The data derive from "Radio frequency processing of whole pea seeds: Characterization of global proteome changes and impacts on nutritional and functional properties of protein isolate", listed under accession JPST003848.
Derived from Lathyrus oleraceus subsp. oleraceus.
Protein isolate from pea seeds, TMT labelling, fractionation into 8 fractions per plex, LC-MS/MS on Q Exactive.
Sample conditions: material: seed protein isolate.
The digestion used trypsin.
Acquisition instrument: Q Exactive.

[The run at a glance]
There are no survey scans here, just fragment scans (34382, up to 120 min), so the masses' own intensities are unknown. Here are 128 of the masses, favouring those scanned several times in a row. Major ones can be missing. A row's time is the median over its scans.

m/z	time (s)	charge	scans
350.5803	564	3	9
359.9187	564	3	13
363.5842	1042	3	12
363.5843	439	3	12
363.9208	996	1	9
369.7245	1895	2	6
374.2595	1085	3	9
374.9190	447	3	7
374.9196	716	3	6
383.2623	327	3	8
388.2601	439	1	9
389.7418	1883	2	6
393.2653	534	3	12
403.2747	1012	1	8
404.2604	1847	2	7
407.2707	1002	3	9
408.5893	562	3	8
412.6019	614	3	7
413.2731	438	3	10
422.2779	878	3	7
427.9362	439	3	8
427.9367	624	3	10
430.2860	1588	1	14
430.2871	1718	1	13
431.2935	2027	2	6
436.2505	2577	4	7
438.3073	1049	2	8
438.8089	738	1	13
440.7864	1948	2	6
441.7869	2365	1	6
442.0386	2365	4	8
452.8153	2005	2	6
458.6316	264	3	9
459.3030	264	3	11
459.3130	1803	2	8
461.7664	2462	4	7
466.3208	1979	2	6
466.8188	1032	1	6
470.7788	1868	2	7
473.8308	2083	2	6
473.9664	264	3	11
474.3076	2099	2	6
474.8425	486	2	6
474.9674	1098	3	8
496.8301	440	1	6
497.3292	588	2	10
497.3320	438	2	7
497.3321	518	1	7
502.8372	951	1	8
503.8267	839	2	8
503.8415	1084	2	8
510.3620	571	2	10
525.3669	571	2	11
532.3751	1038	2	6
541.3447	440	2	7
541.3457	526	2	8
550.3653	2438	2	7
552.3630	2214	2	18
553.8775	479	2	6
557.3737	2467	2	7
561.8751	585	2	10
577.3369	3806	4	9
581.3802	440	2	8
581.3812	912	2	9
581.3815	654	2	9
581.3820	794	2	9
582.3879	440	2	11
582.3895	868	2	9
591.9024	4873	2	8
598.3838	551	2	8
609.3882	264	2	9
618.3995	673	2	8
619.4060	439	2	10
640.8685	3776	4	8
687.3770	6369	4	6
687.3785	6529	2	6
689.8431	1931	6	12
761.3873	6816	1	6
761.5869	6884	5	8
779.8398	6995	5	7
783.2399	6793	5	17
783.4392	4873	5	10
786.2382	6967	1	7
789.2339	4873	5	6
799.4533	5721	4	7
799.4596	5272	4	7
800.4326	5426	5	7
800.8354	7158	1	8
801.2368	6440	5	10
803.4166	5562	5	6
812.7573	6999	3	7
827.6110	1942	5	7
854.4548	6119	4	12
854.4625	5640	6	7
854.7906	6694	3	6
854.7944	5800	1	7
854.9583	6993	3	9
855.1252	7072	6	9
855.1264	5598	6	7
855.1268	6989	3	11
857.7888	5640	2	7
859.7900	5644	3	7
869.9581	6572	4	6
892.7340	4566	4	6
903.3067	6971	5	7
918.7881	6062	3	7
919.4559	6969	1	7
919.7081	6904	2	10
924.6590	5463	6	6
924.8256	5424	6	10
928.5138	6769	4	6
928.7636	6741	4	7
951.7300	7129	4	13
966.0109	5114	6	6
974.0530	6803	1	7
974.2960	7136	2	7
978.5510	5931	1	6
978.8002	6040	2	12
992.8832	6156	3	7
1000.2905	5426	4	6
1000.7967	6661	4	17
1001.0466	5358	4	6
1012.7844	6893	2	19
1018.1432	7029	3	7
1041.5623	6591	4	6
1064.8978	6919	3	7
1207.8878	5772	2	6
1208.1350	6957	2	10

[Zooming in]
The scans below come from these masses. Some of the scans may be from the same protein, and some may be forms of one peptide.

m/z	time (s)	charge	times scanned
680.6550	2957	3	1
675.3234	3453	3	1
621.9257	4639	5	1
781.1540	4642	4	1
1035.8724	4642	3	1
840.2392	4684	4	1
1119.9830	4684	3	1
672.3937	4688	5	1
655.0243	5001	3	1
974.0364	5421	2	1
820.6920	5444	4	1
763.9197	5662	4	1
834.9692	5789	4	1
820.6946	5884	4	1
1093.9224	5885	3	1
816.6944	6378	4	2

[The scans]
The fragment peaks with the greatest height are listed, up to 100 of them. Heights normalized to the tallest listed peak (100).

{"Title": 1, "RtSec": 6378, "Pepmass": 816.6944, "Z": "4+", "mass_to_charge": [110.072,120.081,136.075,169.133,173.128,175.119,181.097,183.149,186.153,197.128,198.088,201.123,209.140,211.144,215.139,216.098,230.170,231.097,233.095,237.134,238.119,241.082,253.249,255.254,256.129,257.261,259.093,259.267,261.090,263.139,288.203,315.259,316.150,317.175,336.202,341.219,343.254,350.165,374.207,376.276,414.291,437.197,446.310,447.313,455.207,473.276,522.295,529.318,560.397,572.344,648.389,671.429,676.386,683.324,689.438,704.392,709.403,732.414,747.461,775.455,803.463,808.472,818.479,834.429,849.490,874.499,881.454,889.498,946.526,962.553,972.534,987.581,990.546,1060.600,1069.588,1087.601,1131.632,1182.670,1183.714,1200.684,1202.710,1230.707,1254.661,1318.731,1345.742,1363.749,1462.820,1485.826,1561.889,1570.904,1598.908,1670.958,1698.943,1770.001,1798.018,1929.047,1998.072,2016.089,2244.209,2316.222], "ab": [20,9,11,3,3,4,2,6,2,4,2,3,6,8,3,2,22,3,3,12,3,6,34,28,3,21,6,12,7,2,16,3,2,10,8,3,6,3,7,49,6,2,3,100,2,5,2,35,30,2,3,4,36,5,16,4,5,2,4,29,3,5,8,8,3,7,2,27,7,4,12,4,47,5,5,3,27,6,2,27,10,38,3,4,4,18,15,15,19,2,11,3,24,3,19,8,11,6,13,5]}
Interpretation: [TMT6plex]-LADFVNTPLYVVHVMSIDAMEEIAK[TMT6plex]
Confidence: 0.99
Fragment ions:
immonium H 110.072
immonium F 120.081
immonium Y 136.075
internal SI-CO 173.128
internal PL-CO 183.149
internal NT-H2O 198.088
internal SI 201.123
internal VH-CO 209.140
internal PL 211.144
internal NT 216.098
intact tag 230.170
internal EE-CO 231.097
internal ME-CO 233.095
internal VH 237.134
internal EE-H2O 241.082
internal EE 259.093
internal ME 261.090
internal YV 263.139
a1 315.259
internal SID 316.150
internal VVH 336.202
b1 343.254
internal PLY 374.207
y1 376.276
b2 414.291
y2 447.313
internal HVMS 455.207
internal PLYV 473.276
b3 529.318
y3 560.397
internal PLYVV 572.344
a4 648.389
y4-H2O 671.429
b4 676.386
y4 689.438
internal PLYVVH 709.403
a5 747.461
b5 775.455
y5 818.479
b6 889.498
a7 962.553
b7-H2O 972.534
b7 990.546
b8-H2O 1069.588
b8 1087.601
b9-H2O 1182.670
b9 1200.684
b10-H2O 1345.742
b10 1363.749
b11 1462.820
b12 1561.889
a13 1670.958
b13 1698.943
b14 1798.018
b15 1929.047
b16-H2O 1998.072
b16 2016.089
b18 2244.209
Further peaks fit a co-eluting peptide: [TMT6plex]-FREGDIIAVPTGIVFWMYNDQDTPVIAVSLTDIR [z=5] - y1 175.119, y2 288.203, y6 704.392, y7 803.463, b5 834.429, y8 874.499, y9 987.581, b7 1060.600, b8 1131.632, b9 1230.707, b12 1485.826, b13 1598.908

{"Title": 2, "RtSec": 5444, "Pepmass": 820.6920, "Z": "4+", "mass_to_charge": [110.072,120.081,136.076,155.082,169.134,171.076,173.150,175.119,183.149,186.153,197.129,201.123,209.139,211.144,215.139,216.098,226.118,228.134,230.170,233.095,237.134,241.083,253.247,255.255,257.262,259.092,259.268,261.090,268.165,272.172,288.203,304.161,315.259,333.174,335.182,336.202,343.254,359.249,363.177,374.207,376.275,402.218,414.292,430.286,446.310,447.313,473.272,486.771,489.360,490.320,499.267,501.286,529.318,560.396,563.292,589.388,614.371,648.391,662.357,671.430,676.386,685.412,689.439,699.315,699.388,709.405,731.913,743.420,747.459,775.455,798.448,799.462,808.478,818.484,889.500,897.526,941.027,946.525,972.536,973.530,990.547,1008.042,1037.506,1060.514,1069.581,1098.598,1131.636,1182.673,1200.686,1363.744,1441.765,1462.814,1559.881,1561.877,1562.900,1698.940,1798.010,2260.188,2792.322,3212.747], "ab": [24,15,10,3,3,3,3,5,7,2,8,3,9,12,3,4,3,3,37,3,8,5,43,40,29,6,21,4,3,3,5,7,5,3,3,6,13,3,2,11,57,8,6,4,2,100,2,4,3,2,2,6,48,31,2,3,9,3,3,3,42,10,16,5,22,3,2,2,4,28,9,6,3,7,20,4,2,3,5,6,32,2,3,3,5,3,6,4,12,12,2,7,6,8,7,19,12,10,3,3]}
Relative to scan 1, the neutral mass is about 15.99 Da heavier. Recurring here: that scan's b12, b13, b14, y1, y2, y3, y4 and y5. Shifted by that mass: that scan's b18 to 2260.188.
Interpretation: [TMT6plex]-LADFVNTPLYVVHVM[Oxidation]SIDAMEEIAK[TMT6plex]
Confidence: 0.65
Other contenders: [TMT6plex]-LADFVNTPLYVVHVMSIDAM[Oxidation]EEIAK[TMT6plex] [0.35]
Fragment ions under the best match:
immonium H 110.072
immonium F 120.081
immonium Y 136.076
internal PL-CO 183.149
internal SI 201.123
internal VH-CO 209.139
internal PL 211.144
internal NT 216.098
intact tag 230.170
internal ME-CO 233.095
internal VH 237.134
internal EE-H2O 241.083
internal EE 259.092
internal ME 261.090
a1 315.259
internal VVH 336.202
b1 343.254
y1-NH3 359.249
internal PLY 374.207
y1 376.275
b2 414.292
y2-NH3 430.286
y2 447.313
internal PLYV 473.272
internal YVVH 499.267
b3 529.318
y3 560.396
a4 648.391
y4-H2O 671.430
b4 676.386
y4 689.439
internal PLYVVH 709.405
a5 747.459
b5 775.455
y5 818.484
b6 889.500
b7-H2O 972.536
b7 990.547
b8-H2O 1069.581
b9-H2O 1182.673
b9 1200.686
b10 1363.744
b11 1462.814
b12 1561.877
b13 1698.940
b14 1798.010
b18 2260.188

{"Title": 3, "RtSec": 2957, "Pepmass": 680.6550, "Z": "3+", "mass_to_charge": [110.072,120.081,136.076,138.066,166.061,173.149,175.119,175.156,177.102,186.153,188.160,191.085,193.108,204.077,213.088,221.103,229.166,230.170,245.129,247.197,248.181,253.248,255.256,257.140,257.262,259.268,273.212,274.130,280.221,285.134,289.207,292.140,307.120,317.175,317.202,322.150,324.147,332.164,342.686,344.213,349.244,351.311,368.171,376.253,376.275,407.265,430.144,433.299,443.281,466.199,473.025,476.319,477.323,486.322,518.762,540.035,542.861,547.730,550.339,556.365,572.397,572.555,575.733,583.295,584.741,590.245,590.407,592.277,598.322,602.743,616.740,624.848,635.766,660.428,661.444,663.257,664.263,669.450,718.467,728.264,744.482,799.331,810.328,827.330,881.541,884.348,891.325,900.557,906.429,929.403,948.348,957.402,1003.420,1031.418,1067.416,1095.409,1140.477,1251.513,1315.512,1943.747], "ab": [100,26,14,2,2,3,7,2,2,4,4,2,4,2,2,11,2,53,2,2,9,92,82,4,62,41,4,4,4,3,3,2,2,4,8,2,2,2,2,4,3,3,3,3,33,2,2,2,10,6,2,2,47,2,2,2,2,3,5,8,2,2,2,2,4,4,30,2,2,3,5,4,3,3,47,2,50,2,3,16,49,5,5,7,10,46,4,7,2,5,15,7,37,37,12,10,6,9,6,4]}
Interpretation: [+229.1629]-SC[+45.9877]M[+15.9949]DYGFHM[+15.9949]AITK[+229.1629]
Confidence: 0.90
Fragment ions:
immonium H 110.072
immonium F 120.081
immonium Y 136.076
intact tag 230.170
a1 289.207
b1 317.202
internal M[+15.9949]AI 332.164
y1 376.275
b2 466.199
y2 477.323
y3-H2O 572.397
y3 590.407
b8²⁺ 616.740
y4 661.444
b4-CH4SO 664.263
b4 728.264
y5-CH4SO 744.482
b5-CH4SO 827.330
y6-CH4SO 881.541
b6-CH4SO 884.348
b5 891.325
b6 948.348
b7-CH4SO 1031.418
a7 1067.416
b7 1095.409
b9-CH4SO 1315.512

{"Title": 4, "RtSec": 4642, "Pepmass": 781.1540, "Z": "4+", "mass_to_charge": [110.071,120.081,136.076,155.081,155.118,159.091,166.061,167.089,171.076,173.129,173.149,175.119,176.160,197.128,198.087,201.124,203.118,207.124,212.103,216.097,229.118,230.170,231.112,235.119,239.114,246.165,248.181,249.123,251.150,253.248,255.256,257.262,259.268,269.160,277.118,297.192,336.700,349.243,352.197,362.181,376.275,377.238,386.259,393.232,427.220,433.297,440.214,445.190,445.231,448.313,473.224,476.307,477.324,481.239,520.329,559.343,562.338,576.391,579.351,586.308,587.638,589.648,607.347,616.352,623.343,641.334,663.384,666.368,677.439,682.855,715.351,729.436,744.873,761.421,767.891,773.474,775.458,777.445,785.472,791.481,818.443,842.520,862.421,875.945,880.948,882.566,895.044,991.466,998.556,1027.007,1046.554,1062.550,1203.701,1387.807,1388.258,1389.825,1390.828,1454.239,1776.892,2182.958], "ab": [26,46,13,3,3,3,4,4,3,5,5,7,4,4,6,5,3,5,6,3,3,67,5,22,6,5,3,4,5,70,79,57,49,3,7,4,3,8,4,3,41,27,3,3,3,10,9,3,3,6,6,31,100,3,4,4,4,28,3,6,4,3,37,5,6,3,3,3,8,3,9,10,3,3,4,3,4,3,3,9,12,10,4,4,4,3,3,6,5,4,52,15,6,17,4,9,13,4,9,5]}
Interpretation: [TMT6plex]-FVMPGGIDPHTHLEFEFM[Oxidation]NTVTK[TMT6plex]
Confidence: 0.90
Fragment ions:
immonium H 110.071
immonium F 120.081
internal PGG 212.103
intact tag 230.170
a1 349.243
internal THL 352.197
y1 376.275
b1 377.238
internal PGGID 440.214
a2 448.313
internal PHTH 473.224
b2 476.307
y2 477.324
internal THLE 481.239
y3 576.391
a3 579.351
internal PHTHL 586.308
b14³⁺ 587.638
b3 607.347
y4 677.439
internal PHTHLE 715.351
b5 761.421
y5-H2O 773.474
y5 791.481
b6 818.443
b14²⁺ 880.948
b8 1046.554

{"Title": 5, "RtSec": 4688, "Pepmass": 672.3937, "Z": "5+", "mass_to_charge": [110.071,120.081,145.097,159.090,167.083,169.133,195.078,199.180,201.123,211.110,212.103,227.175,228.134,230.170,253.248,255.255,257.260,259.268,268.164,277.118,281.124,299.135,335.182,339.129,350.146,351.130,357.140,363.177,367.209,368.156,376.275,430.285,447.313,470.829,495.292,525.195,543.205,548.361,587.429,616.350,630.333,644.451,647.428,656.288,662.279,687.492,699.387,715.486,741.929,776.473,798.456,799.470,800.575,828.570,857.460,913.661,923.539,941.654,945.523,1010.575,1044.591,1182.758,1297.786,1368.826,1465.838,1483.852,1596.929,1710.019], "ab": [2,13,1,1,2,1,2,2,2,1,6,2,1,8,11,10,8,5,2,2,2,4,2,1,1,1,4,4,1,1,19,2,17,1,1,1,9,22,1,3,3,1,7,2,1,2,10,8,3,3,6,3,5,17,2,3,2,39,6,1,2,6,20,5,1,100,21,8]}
Interpretation: [TMT6plex]-K[TMT6plex]GAILPGSDADIIILNPNSSFEVTAK[TMT6plex]
Confidence: 0.99
Fragment ions:
immonium F 120.081
internal IL-CO 199.180
internal VT 201.123
internal NP 212.103
internal IL 227.175
internal LN 228.134
intact tag 230.170
internal LPG 268.164
internal FE 277.118
internal PNS-H2O 281.124
internal PNS 299.135
internal PGSD 357.140
y1 376.275
y2-NH3 430.285
y2 447.313
internal PGSDAD 543.205
y3 548.361
b1 587.429
b2 644.451
y4 647.428
internal PNSSFE 662.279
a3 687.492
b3 715.486
y5 776.473
a4 800.575
b4 828.570
a5 913.661
y6 923.539
b5 941.654
y7 1010.575
b8 1182.758
b9 1297.786
b10 1368.826
b11-H2O 1465.838
b11 1483.852
b12 1596.929
b13 1710.019

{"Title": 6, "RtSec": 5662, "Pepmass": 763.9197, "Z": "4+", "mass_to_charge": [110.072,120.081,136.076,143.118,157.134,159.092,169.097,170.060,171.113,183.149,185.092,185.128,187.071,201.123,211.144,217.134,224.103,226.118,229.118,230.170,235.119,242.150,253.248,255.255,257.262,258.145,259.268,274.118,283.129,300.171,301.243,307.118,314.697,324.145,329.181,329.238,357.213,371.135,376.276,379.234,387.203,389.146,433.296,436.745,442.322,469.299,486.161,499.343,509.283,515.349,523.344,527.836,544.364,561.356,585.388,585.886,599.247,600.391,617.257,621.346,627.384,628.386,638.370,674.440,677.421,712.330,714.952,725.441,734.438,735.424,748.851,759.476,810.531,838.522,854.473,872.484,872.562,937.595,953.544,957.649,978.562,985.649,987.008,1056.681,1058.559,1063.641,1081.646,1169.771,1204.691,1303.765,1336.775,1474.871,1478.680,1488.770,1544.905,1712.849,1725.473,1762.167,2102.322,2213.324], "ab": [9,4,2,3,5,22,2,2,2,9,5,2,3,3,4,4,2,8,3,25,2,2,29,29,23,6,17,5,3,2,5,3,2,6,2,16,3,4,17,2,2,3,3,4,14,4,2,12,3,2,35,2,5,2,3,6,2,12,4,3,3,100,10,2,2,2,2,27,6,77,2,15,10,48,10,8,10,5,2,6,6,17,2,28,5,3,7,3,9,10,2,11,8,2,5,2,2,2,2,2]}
Interpretation: [TMT6plex]-VIGEPIVSGLALDDSWLWHPDFK[TMT6plex]
Confidence: 0.99
Fragment ions:
immonium H 110.072
immonium F 120.081
internal IG-CO 143.118
internal LA-CO 157.134
immonium W 159.092
internal IG 171.113
internal PI-CO 183.149
internal LA 185.128
internal GE 187.071
internal LD-CO 201.123
internal PI 211.144
internal LD 229.118
intact tag 230.170
internal HP 235.119
internal GLA 242.150
internal SGL 258.145
internal SW 274.118
internal WL 300.171
a1 301.243
internal WH 324.145
internal SGLA 329.181
b1 329.238
internal IVSG 357.213
internal DSW-H2O 371.135
y1 376.276
internal SWL 387.203
internal DSW 389.146
y5²⁺ 436.745
b2 442.322
b3 499.343
y2 523.344
a4 600.391
y3-NH3 621.346
b4 628.386
y3 638.370
b5 725.441
y4 735.424
a6 810.531
b6 838.522
y5-H2O 854.473
y5 872.484
b7 937.595
y6 1058.559
b9-H2O 1063.641
b9 1081.646

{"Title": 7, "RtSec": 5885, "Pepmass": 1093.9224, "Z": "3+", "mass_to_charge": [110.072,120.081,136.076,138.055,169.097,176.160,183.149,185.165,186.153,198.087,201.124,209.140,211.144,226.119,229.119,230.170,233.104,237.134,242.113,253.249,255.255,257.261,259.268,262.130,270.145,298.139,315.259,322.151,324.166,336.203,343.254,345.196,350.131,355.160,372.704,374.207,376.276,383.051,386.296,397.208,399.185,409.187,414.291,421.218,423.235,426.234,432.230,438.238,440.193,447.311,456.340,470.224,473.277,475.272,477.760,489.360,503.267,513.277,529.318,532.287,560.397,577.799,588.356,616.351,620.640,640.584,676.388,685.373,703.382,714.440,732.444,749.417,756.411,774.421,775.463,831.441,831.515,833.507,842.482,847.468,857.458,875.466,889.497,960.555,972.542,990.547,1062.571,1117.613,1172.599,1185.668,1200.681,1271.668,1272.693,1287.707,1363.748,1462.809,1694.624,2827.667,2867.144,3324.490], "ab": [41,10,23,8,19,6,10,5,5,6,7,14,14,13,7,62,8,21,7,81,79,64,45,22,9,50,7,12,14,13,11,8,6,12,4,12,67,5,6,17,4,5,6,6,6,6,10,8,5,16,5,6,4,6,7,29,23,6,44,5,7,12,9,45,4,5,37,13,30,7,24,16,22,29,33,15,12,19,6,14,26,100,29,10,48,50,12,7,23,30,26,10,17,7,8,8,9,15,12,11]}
Against scan 1, this peptide measures about 16.00 Da heavier. Recurring here: that scan's b6, b7, b9, b10, b11, y1, y2 and y3.
Interpretation: [TMT6plex]-LADFVNTPLYVVHVMSIDAM[Oxidation]EEIAK[TMT6plex]
Confidence: 0.50
Other contenders: [TMT6plex]-LADFVNTPLYVVHVM[Oxidation]SIDAMEEIAK[TMT6plex] [0.50]
Fragment ions under the best match:
immonium H 110.072
immonium F 120.081
immonium Y 136.076
intact tag 230.170
a1 315.259
internal VVH 336.203
b1 343.254
internal PLY 374.207
y1 376.276
a2 386.296
b2 414.291
internal NTPL 426.234
y2 447.311
internal PLYV 473.277
b3 529.318
y3 560.397
b4 676.388
b6 889.497
b7-H2O 972.542
b7 990.547
b9 1200.681
y10-CH4SO 1287.707
b10 1363.748
b11 1462.809

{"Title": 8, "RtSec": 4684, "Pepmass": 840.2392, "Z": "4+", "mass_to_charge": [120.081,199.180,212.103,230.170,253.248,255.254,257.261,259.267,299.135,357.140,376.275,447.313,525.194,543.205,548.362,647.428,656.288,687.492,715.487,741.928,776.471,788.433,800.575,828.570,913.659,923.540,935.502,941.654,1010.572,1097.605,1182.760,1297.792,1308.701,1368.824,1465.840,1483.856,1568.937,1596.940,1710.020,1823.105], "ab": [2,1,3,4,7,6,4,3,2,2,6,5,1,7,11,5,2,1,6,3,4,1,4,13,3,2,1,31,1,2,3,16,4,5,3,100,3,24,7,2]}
Same neutral mass as scan 5, at another charge and at about the same time. The peaks in common include that scan's b13, y1, y2, y3, y4, y5, y6 and y7.
Interpretation: [TMT6plex]-K[TMT6plex]GAILPGSDADIIILNPNSSFEVTAK[TMT6plex]
Confidence: 0.99
Fragment ions:
immonium F 120.081
internal NP 212.103
intact tag 230.170
internal PNS 299.135
internal PGSD 357.140
y1 376.275
y2 447.313
internal PGSDAD 543.205
y3 548.362
y4 647.428
a3 687.492
b3 715.487
y5 776.471
a4 800.575
b4 828.570
a5 913.659
y6 923.540
b5 941.654
y7 1010.572
y8 1097.605
b8 1182.760
b9 1297.792
y10 1308.701
b10 1368.824
b11-H2O 1465.840
b11 1483.856
a12 1568.937
b12 1596.940
b13 1710.020
b14 1823.105

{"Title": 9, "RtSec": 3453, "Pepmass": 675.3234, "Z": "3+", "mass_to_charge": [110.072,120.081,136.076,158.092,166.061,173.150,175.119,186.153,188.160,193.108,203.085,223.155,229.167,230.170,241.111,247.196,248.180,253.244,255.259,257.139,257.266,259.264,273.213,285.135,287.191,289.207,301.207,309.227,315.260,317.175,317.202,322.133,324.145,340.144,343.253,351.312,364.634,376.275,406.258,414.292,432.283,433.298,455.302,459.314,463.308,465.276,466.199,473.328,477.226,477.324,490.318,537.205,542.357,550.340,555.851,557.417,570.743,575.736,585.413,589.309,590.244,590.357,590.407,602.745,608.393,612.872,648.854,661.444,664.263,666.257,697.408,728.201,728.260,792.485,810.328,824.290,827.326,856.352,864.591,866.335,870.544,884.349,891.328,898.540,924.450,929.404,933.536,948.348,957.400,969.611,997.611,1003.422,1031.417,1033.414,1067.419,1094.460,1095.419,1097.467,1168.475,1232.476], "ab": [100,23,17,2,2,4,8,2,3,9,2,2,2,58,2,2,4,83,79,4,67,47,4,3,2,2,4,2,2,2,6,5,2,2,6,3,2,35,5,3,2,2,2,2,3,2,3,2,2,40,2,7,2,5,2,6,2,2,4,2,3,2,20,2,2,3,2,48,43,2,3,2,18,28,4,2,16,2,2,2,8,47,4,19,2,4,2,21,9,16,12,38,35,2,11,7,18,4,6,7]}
Compared with scan 3, this peptide measures about 15.99 Da lighter. Recurring here: scan 3's b4, b5, b6, b7, y1, y2, y3 and y4.
Interpretation: [+229.1629]-SC[+45.9877]M[+15.9949]DYGFHMAITK[+229.1629]
Confidence: 0.90
Fragment ions:
immonium H 110.072
immonium F 120.081
immonium Y 136.076
intact tag 230.170
y3-NH3²⁺ 287.191
a1 289.207
b1 317.202
internal HMA 340.144
y1 376.275
y2-H2O 459.314
y6²⁺ 465.276
b2 466.199
y2 477.324
y3 590.407
y9²⁺ 648.854
y4 661.444
b4-CH4SO 664.263
b4 728.260
y5 792.485
b5-CH4SO 827.326
b6-CH4SO 884.349
b5 891.328
b6 948.348
b7-CH4SO 1031.417
a7 1067.419
b7 1095.419
b8-CH4SO 1168.475
b8 1232.476

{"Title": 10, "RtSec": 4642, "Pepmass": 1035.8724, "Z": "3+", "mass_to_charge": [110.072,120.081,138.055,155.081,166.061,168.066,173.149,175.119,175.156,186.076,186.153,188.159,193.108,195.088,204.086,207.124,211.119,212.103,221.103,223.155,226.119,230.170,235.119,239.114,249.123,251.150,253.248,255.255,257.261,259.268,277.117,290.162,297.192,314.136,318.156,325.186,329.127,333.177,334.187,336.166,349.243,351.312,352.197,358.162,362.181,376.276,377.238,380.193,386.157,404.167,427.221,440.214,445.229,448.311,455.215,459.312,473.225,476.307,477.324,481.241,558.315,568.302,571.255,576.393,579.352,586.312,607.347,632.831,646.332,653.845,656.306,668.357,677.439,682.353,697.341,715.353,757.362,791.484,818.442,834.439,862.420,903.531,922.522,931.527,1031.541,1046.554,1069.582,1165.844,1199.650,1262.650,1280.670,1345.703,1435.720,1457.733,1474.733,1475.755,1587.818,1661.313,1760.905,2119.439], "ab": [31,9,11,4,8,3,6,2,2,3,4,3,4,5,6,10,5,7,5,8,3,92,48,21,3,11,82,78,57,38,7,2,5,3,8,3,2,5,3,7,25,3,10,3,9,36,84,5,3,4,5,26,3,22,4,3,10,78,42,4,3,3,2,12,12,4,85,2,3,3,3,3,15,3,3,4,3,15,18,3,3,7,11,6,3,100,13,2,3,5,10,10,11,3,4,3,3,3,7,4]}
Against scan 4, the neutral mass is about 15.99 Da lighter. Recurring here: scan 4's b3, b6, b8, y1, y2, y3, y4 and y5.
Interpretation: [TMT6plex]-FVMPGGIDPHTHLEFEFMNTVTK[TMT6plex]
Confidence: 0.99
Fragment ions:
immonium H 110.072
immonium F 120.081
internal PG 155.081
internal PH-CO 207.124
internal HT-CO 211.119
internal PGG 212.103
internal HT-H2O 221.103
internal HL-CO 223.155
intact tag 230.170
internal PH 235.119
internal HT 239.114
internal EF-CO 249.123
internal HL 251.150
internal EF 277.117
internal PHT-H2O 318.156
internal PGGI 325.186
internal THL-H2O 334.187
internal PHT 336.166
a1 349.243
internal THL 352.197
internal HLE-H2O 362.181
y1 376.276
b1 377.238
internal HLE 380.193
internal PGGID 440.214
a2 448.311
y2-H2O 459.312
internal PHTH 473.225
b2 476.307
y2 477.324
internal THLE 481.241
y3 576.393
a3 579.352
internal PHTHL 586.312
b3 607.347
y4 677.439
b11-H2O²⁺ 682.353
internal PHTHLE 715.353
y5 791.484
b6 818.442
a7 903.531
y6 922.522
b7 931.527
b8 1046.554
y7 1069.582
b10-H2O 1262.650
b10 1280.670
y9 1345.703
y10 1474.733
y11 1587.818
b14 1760.905

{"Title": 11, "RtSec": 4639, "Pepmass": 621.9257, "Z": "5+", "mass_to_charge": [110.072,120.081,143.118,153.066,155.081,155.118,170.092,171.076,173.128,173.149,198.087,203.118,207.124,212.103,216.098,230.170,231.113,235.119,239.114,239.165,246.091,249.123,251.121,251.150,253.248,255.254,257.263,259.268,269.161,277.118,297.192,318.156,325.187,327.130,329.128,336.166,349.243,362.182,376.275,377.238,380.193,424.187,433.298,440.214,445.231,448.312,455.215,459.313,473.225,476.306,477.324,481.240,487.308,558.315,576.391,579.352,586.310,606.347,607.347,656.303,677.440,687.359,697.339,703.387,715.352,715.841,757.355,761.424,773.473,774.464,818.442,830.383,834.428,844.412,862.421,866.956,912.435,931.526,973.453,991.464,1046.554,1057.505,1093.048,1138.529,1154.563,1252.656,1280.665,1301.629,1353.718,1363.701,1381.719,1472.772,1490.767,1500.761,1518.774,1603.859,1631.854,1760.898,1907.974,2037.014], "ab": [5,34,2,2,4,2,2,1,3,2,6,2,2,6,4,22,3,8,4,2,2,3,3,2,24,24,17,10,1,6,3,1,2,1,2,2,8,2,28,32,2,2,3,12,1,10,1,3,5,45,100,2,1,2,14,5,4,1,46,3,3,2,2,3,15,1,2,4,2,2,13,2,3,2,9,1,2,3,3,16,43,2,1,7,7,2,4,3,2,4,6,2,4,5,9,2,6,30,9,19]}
Same neutral mass as scan 10, in a different charge state and at about the same time. Recurring here: scan 10's b7, b8, b10, b14, y1, y2, y3 and y4.
Interpretation: [TMT6plex]-FVMPGGIDPHTHLEFEFMNTVTK[TMT6plex]
Confidence: 0.99
Fragment ions:
immonium H 110.072
immonium F 120.081
internal PG 155.081
internal NT-H2O 198.087
internal PH-CO 207.124
internal PGG 212.103
internal NT 216.098
intact tag 230.170
internal PH 235.119
internal HT 239.114
y2²⁺ 239.165
internal MN 246.091
internal EF-CO 249.123
internal HL 251.150
internal EF 277.118
internal PHT-H2O 318.156
internal PGGI 325.187
internal PHT 336.166
a1 349.243
internal HLE-H2O 362.182
y1 376.275
b1 377.238
internal HLE 380.193
internal FEF 424.187
internal PGGID 440.214
a2 448.312
y2-H2O 459.313
internal PHTH 473.225
b2 476.306
y2 477.324
internal THLE 481.240
y3 576.391
a3 579.352
internal PHTHL 586.310
b3 607.347
y4 677.440
y15³⁺ 687.359
internal PHTHLE 715.352
b5 761.424
y5-H2O 773.473
b6 818.442
b7 931.526
b8 1046.554
b10 1280.665
a11 1353.718
b11-H2O 1363.701
b11 1381.719
b12-H2O 1500.761
b12 1518.774
a13 1603.859
b13 1631.854
b14 1760.898
b15 1907.974
b16 2037.014

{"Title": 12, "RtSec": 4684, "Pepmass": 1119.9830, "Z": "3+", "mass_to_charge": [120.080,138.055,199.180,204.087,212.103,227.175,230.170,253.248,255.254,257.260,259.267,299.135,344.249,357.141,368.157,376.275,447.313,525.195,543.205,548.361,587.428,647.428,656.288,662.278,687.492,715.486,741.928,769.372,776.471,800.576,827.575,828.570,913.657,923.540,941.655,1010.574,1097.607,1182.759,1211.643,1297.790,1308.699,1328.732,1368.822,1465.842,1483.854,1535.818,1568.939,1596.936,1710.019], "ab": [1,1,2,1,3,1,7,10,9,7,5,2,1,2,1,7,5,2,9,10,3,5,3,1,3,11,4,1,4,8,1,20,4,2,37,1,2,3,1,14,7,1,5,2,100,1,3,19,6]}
Same neutral mass as scan 8, in a different charge state and at about the same time. Recurring here: that scan's y2, y3, y4, y5, y6, y7, y8 and y10.
Interpretation: [TMT6plex]-K[TMT6plex]GAILPGSDADIIILNPNSSFEVTAK[TMT6plex]
Confidence: 0.99
Fragment ions:
immonium F 120.080
internal IL-CO 199.180
internal NP 212.103
internal IL 227.175
intact tag 230.170
internal PNS 299.135
internal PGSD 357.141
y1 376.275
y2 447.313
internal PGSDAD 543.205
y3 548.361
b1 587.428
y4 647.428
internal PNSSFE 662.278
a3 687.492
b3 715.486
y5 776.471
a4 800.576
b4 828.570
a5 913.657
y6 923.540
b5 941.655
y7 1010.574
y8 1097.607
b8 1182.759
y9 1211.643
b9 1297.790
y10 1308.699
b10 1368.822
b11-H2O 1465.842
b11 1483.854
y12 1535.818
a12 1568.939
b12 1596.936
b13 1710.019

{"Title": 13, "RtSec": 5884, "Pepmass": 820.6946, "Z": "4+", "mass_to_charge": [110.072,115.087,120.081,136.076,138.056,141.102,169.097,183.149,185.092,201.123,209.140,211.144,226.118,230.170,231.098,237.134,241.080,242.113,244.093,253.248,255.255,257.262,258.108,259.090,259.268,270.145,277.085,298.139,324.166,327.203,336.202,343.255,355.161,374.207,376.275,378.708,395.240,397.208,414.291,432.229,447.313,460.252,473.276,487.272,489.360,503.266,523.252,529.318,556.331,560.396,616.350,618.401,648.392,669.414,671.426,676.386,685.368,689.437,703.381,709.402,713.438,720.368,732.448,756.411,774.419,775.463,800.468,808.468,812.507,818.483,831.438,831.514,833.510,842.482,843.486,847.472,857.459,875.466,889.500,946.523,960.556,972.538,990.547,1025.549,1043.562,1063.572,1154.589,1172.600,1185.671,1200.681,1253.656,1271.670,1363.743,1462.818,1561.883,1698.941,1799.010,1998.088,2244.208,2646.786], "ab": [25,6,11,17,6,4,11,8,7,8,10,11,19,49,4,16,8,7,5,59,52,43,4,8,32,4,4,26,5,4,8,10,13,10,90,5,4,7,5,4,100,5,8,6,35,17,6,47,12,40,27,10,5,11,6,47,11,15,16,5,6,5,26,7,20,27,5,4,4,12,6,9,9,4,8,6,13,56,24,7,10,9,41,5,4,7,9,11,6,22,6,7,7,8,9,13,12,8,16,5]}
Relative to scan 1, this peptide measures about 16.00 Da heavier. The peaks in common include scan 1's b12, b13, b18, y1, y2, y3, y4 and y5.
Interpretation: [TMT6plex]-LADFVNTPLYVVHVMSIDAM[Oxidation]EEIAK[TMT6plex]
Confidence: 0.60
Other contenders: [TMT6plex]-LADFVNTPLYVVHVM[Oxidation]SIDAMEEIAK[TMT6plex] [0.40]
Fragment ions under the best match:
immonium H 110.072
immonium F 120.081
immonium Y 136.076
internal PL-CO 183.149
internal SI 201.123
internal VH-CO 209.140
internal PL 211.144
intact tag 230.170
internal EE-CO 231.098
internal VH 237.134
internal EE-H2O 241.080
internal EE 259.090
internal M[Oxidation]E 277.085
internal VVH 336.202
b1 343.255
internal PLY 374.207
y1 376.275
b2 414.291
y2 447.313
internal PLYV 473.276
b3 529.318
y3 560.396
a4 648.392
y4-H2O 671.426
b4 676.386
y4 689.437
internal PLYVVH 709.402
b5 775.463
y5-H2O 800.468
y5 818.483
b6 889.500
b7-H2O 972.538
b7 990.547
b9 1200.681
b10 1363.743
b11 1462.818
b12 1561.883
b13 1698.941
b16-H2O 1998.088
b18 2244.208

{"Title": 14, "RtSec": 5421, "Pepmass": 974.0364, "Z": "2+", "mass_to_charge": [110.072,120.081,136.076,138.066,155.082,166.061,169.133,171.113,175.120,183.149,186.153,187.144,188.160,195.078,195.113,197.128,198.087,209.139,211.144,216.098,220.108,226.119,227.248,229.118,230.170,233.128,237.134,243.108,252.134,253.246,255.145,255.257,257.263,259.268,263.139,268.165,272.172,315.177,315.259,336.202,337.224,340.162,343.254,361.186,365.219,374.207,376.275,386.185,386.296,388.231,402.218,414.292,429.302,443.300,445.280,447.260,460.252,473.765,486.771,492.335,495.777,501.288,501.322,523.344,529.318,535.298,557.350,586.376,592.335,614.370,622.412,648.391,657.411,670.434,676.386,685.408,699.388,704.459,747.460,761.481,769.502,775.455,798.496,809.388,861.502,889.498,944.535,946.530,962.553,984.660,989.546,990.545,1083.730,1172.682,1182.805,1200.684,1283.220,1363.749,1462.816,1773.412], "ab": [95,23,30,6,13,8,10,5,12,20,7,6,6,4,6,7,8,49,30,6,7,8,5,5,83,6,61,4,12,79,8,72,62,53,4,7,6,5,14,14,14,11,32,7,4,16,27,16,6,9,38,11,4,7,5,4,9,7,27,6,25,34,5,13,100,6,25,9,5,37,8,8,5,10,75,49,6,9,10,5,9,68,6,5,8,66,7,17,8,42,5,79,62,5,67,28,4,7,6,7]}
Relative to scan 1, the neutral mass is about 1316.69 Da lighter. Recurring here: that scan's b3, b4, b5, b6, b7, b9, b10 and b11.
Interpretation: [TMT6plex]-LADFVNTPLYVVHVM
Confidence: 0.99
Fragment ions:
immonium H 110.072
immonium F 120.081
immonium Y 136.076
intact tag 230.170
a1 315.259
internal VVH 336.202
b1 343.254
internal FVN 361.186
internal PLY 374.207
y3 386.185
a2 386.296
b2 414.292
a3 501.322
b3 529.318
a4 648.391
b4 676.386
a5 747.460
b5 775.455
a6 861.502
b6 889.498
a7 962.553
b7 990.545
a9 1172.682
b9 1200.684
b10 1363.749
b11 1462.816

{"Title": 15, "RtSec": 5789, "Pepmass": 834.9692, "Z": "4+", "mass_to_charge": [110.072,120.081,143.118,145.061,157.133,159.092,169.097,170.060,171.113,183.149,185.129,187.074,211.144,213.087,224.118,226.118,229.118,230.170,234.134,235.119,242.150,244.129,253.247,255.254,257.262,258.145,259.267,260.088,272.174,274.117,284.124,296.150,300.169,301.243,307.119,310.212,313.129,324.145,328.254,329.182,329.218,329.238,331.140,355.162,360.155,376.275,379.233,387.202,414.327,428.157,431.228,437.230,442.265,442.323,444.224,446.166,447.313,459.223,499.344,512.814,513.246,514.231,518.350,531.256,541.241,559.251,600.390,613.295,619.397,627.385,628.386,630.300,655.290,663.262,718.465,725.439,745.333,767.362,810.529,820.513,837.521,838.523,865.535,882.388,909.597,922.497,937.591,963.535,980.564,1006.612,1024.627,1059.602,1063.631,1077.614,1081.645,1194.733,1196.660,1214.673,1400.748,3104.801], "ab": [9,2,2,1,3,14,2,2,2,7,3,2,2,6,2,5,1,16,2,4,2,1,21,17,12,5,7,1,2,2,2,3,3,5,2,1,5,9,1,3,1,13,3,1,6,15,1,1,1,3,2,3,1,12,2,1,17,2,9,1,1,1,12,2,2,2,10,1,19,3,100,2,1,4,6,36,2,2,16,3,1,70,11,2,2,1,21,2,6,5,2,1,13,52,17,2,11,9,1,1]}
Interpretation: [TMT6plex]-VIGEPIVSGLALDGSWLWHPDFVTAAK[TMT6plex]
Confidence: 0.99
Fragment ions:
immonium H 110.072
immonium F 120.081
internal IG-CO 143.118
internal SG 145.061
internal LA-CO 157.133
immonium W 159.092
internal IG 171.113
internal PI-CO 183.149
internal LA 185.129
internal PI 211.144
internal PD 213.087
internal VSG-H2O 226.118
internal LD 229.118
intact tag 230.170
internal HP 235.119
internal GLA 242.150
internal VSG 244.129
internal SGL 258.145
internal DGS 260.088
internal WL-CO 272.174
internal SW 274.117
internal GEP 284.124
internal WH-CO 296.150
internal WL 300.169
a1 301.243
internal PIV 310.212
internal GSW-H2O 313.129
internal WH 324.145
internal SGLA 329.182
b1 329.238
internal GSW 331.140
internal PDF 360.155
y1 376.275
internal SWL 387.202
a2 414.327
internal LWH 437.230
b2 442.323
internal GSWL 444.224
internal DGSW 446.166
y2 447.313
internal PDFV 459.223
b3 499.344
y3 518.350
a4 600.390
y4 619.397
b4 628.386
y5 718.465
b5 725.439
a6 810.529
b6-H2O 820.513
b6 838.523
y6 865.535
a7 909.597
b7 937.591
y7-NH3 963.535
y7 980.564
b8-H2O 1006.612
b8 1024.627
y8-H2O 1059.602
b9-H2O 1063.631
y8 1077.614
b9 1081.645
b10 1194.733
y9-H2O 1196.660
y9 1214.673
y10 1400.748

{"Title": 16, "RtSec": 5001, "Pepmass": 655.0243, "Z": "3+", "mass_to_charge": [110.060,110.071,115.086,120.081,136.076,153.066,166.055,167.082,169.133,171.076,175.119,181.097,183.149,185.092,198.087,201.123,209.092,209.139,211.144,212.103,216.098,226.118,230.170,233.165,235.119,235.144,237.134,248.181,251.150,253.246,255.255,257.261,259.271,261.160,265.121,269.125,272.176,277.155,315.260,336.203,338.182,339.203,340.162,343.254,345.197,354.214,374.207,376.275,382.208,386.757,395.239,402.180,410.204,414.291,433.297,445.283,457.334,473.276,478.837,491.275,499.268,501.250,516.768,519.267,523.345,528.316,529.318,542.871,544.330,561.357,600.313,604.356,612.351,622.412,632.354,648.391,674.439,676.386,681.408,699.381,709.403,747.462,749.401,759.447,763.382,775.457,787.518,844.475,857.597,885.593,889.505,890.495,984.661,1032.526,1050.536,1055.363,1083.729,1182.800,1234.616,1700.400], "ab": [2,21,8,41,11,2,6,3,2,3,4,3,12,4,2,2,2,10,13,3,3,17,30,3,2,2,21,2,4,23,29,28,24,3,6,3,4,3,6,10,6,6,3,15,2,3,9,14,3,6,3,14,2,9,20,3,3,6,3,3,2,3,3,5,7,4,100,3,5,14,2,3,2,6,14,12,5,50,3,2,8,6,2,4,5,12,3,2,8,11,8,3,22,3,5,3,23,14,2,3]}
Relative to scan 14, the neutral mass is about 15.99 Da heavier. Recurring here: that scan's b1, b2, b3, b4, b5 and b6. Moved by the same mass: scan 14's y3 to 402.180.
Interpretation: [TMT6plex]-LADFVNTPLYVVHVM[Oxidation]
Confidence: 0.98
Fragment ions:
immonium H 110.071
immonium F 120.081
immonium Y 136.076
y1 166.055
y2-CH4SO 201.123
intact tag 230.170
y2 265.121
a1 315.260
internal VVH 336.203
y3-CH4SO 338.182
b1 343.254
internal PLY 374.207
y3 402.180
b2 414.291
internal PLYV 473.276
internal YVVH 499.268
y4 501.250
b3 529.318
y5 600.313
a4 648.391
b4 676.386
y6-CH4SO 699.381
internal PLYVVH 709.403
a5 747.462
y6 763.382
b5 775.457
b6 889.505
b14-H2O²⁺ 890.495

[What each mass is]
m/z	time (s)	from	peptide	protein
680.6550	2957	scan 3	[+229.1629]-SC[+45.9877]M[+15.9949]DYGFHM[+15.9949]AITK[+229.1629]	dihydropyrimidinase (A0A9D4Y6S0)
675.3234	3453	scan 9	[+229.1629]-SC[+45.9877]M[+15.9949]DYGFHMAITK[+229.1629]	dihydropyrimidinase (A0A9D4Y6S0)
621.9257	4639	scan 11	[TMT6plex]-FVMPGGIDPHTHLEFEFMNTVTK[TMT6plex]	dihydropyrimidinase (A0A9D4Y6S0)
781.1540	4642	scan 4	[TMT6plex]-FVMPGGIDPHTHLEFEFM[Oxidation]NTVTK[TMT6plex]	dihydropyrimidinase (A0A9D4Y6S0)
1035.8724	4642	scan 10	[TMT6plex]-FVMPGGIDPHTHLEFEFMNTVTK[TMT6plex]	dihydropyrimidinase (A0A9D4Y6S0)
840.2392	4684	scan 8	[TMT6plex]-K[TMT6plex]GAILPGSDADIIILNPNSSFEVTAK[TMT6plex]	dihydropyrimidinase (A0A9D4Y6S0)
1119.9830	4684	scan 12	[TMT6plex]-K[TMT6plex]GAILPGSDADIIILNPNSSFEVTAK[TMT6plex]	dihydropyrimidinase (A0A9D4Y6S0)
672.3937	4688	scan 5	[TMT6plex]-K[TMT6plex]GAILPGSDADIIILNPNSSFEVTAK[TMT6plex]	dihydropyrimidinase (A0A9D4Y6S0)
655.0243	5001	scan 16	[TMT6plex]-LADFVNTPLYVVHVM[Oxidation]	dihydropyrimidinase (A0A9D4Y6S0)
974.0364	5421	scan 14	[TMT6plex]-LADFVNTPLYVVHVM	dihydropyrimidinase (A0A9D4Y6S0)
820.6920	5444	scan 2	[TMT6plex]-LADFVNTPLYVVHVM[Oxidation]SIDAMEEIAK[TMT6plex] (site uncertain)	dihydropyrimidinase (A0A9D4Y6S0)
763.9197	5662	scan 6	[TMT6plex]-VIGEPIVSGLALDDSWLWHPDFK[TMT6plex]	a variant or close relative of dihydropyrimidinase (A0A9D4Y6S0)
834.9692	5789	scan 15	[TMT6plex]-VIGEPIVSGLALDGSWLWHPDFVTAAK[TMT6plex]	dihydropyrimidinase (A0A9D4Y6S0)
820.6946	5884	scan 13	[TMT6plex]-LADFVNTPLYVVHVMSIDAM[Oxidation]EEIAK[TMT6plex] (site uncertain)	dihydropyrimidinase (A0A9D4Y6S0)
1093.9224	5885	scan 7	[TMT6plex]-LADFVNTPLYVVHVMSIDAM[Oxidation]EEIAK[TMT6plex] (site uncertain)	dihydropyrimidinase (A0A9D4Y6S0)
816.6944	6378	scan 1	[TMT6plex]-LADFVNTPLYVVHVMSIDAMEEIAK[TMT6plex]	dihydropyrimidinase (A0A9D4Y6S0)

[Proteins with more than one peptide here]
- Scans 1, 2, 3, 4, 5, 6, 7, 8, 9, 10, 11, 12, 13, 14, 15 and 16: 7 peptides of dihydropyrimidinase (KIW84_020585, A0A9D4Y6S0) or of its close relatives.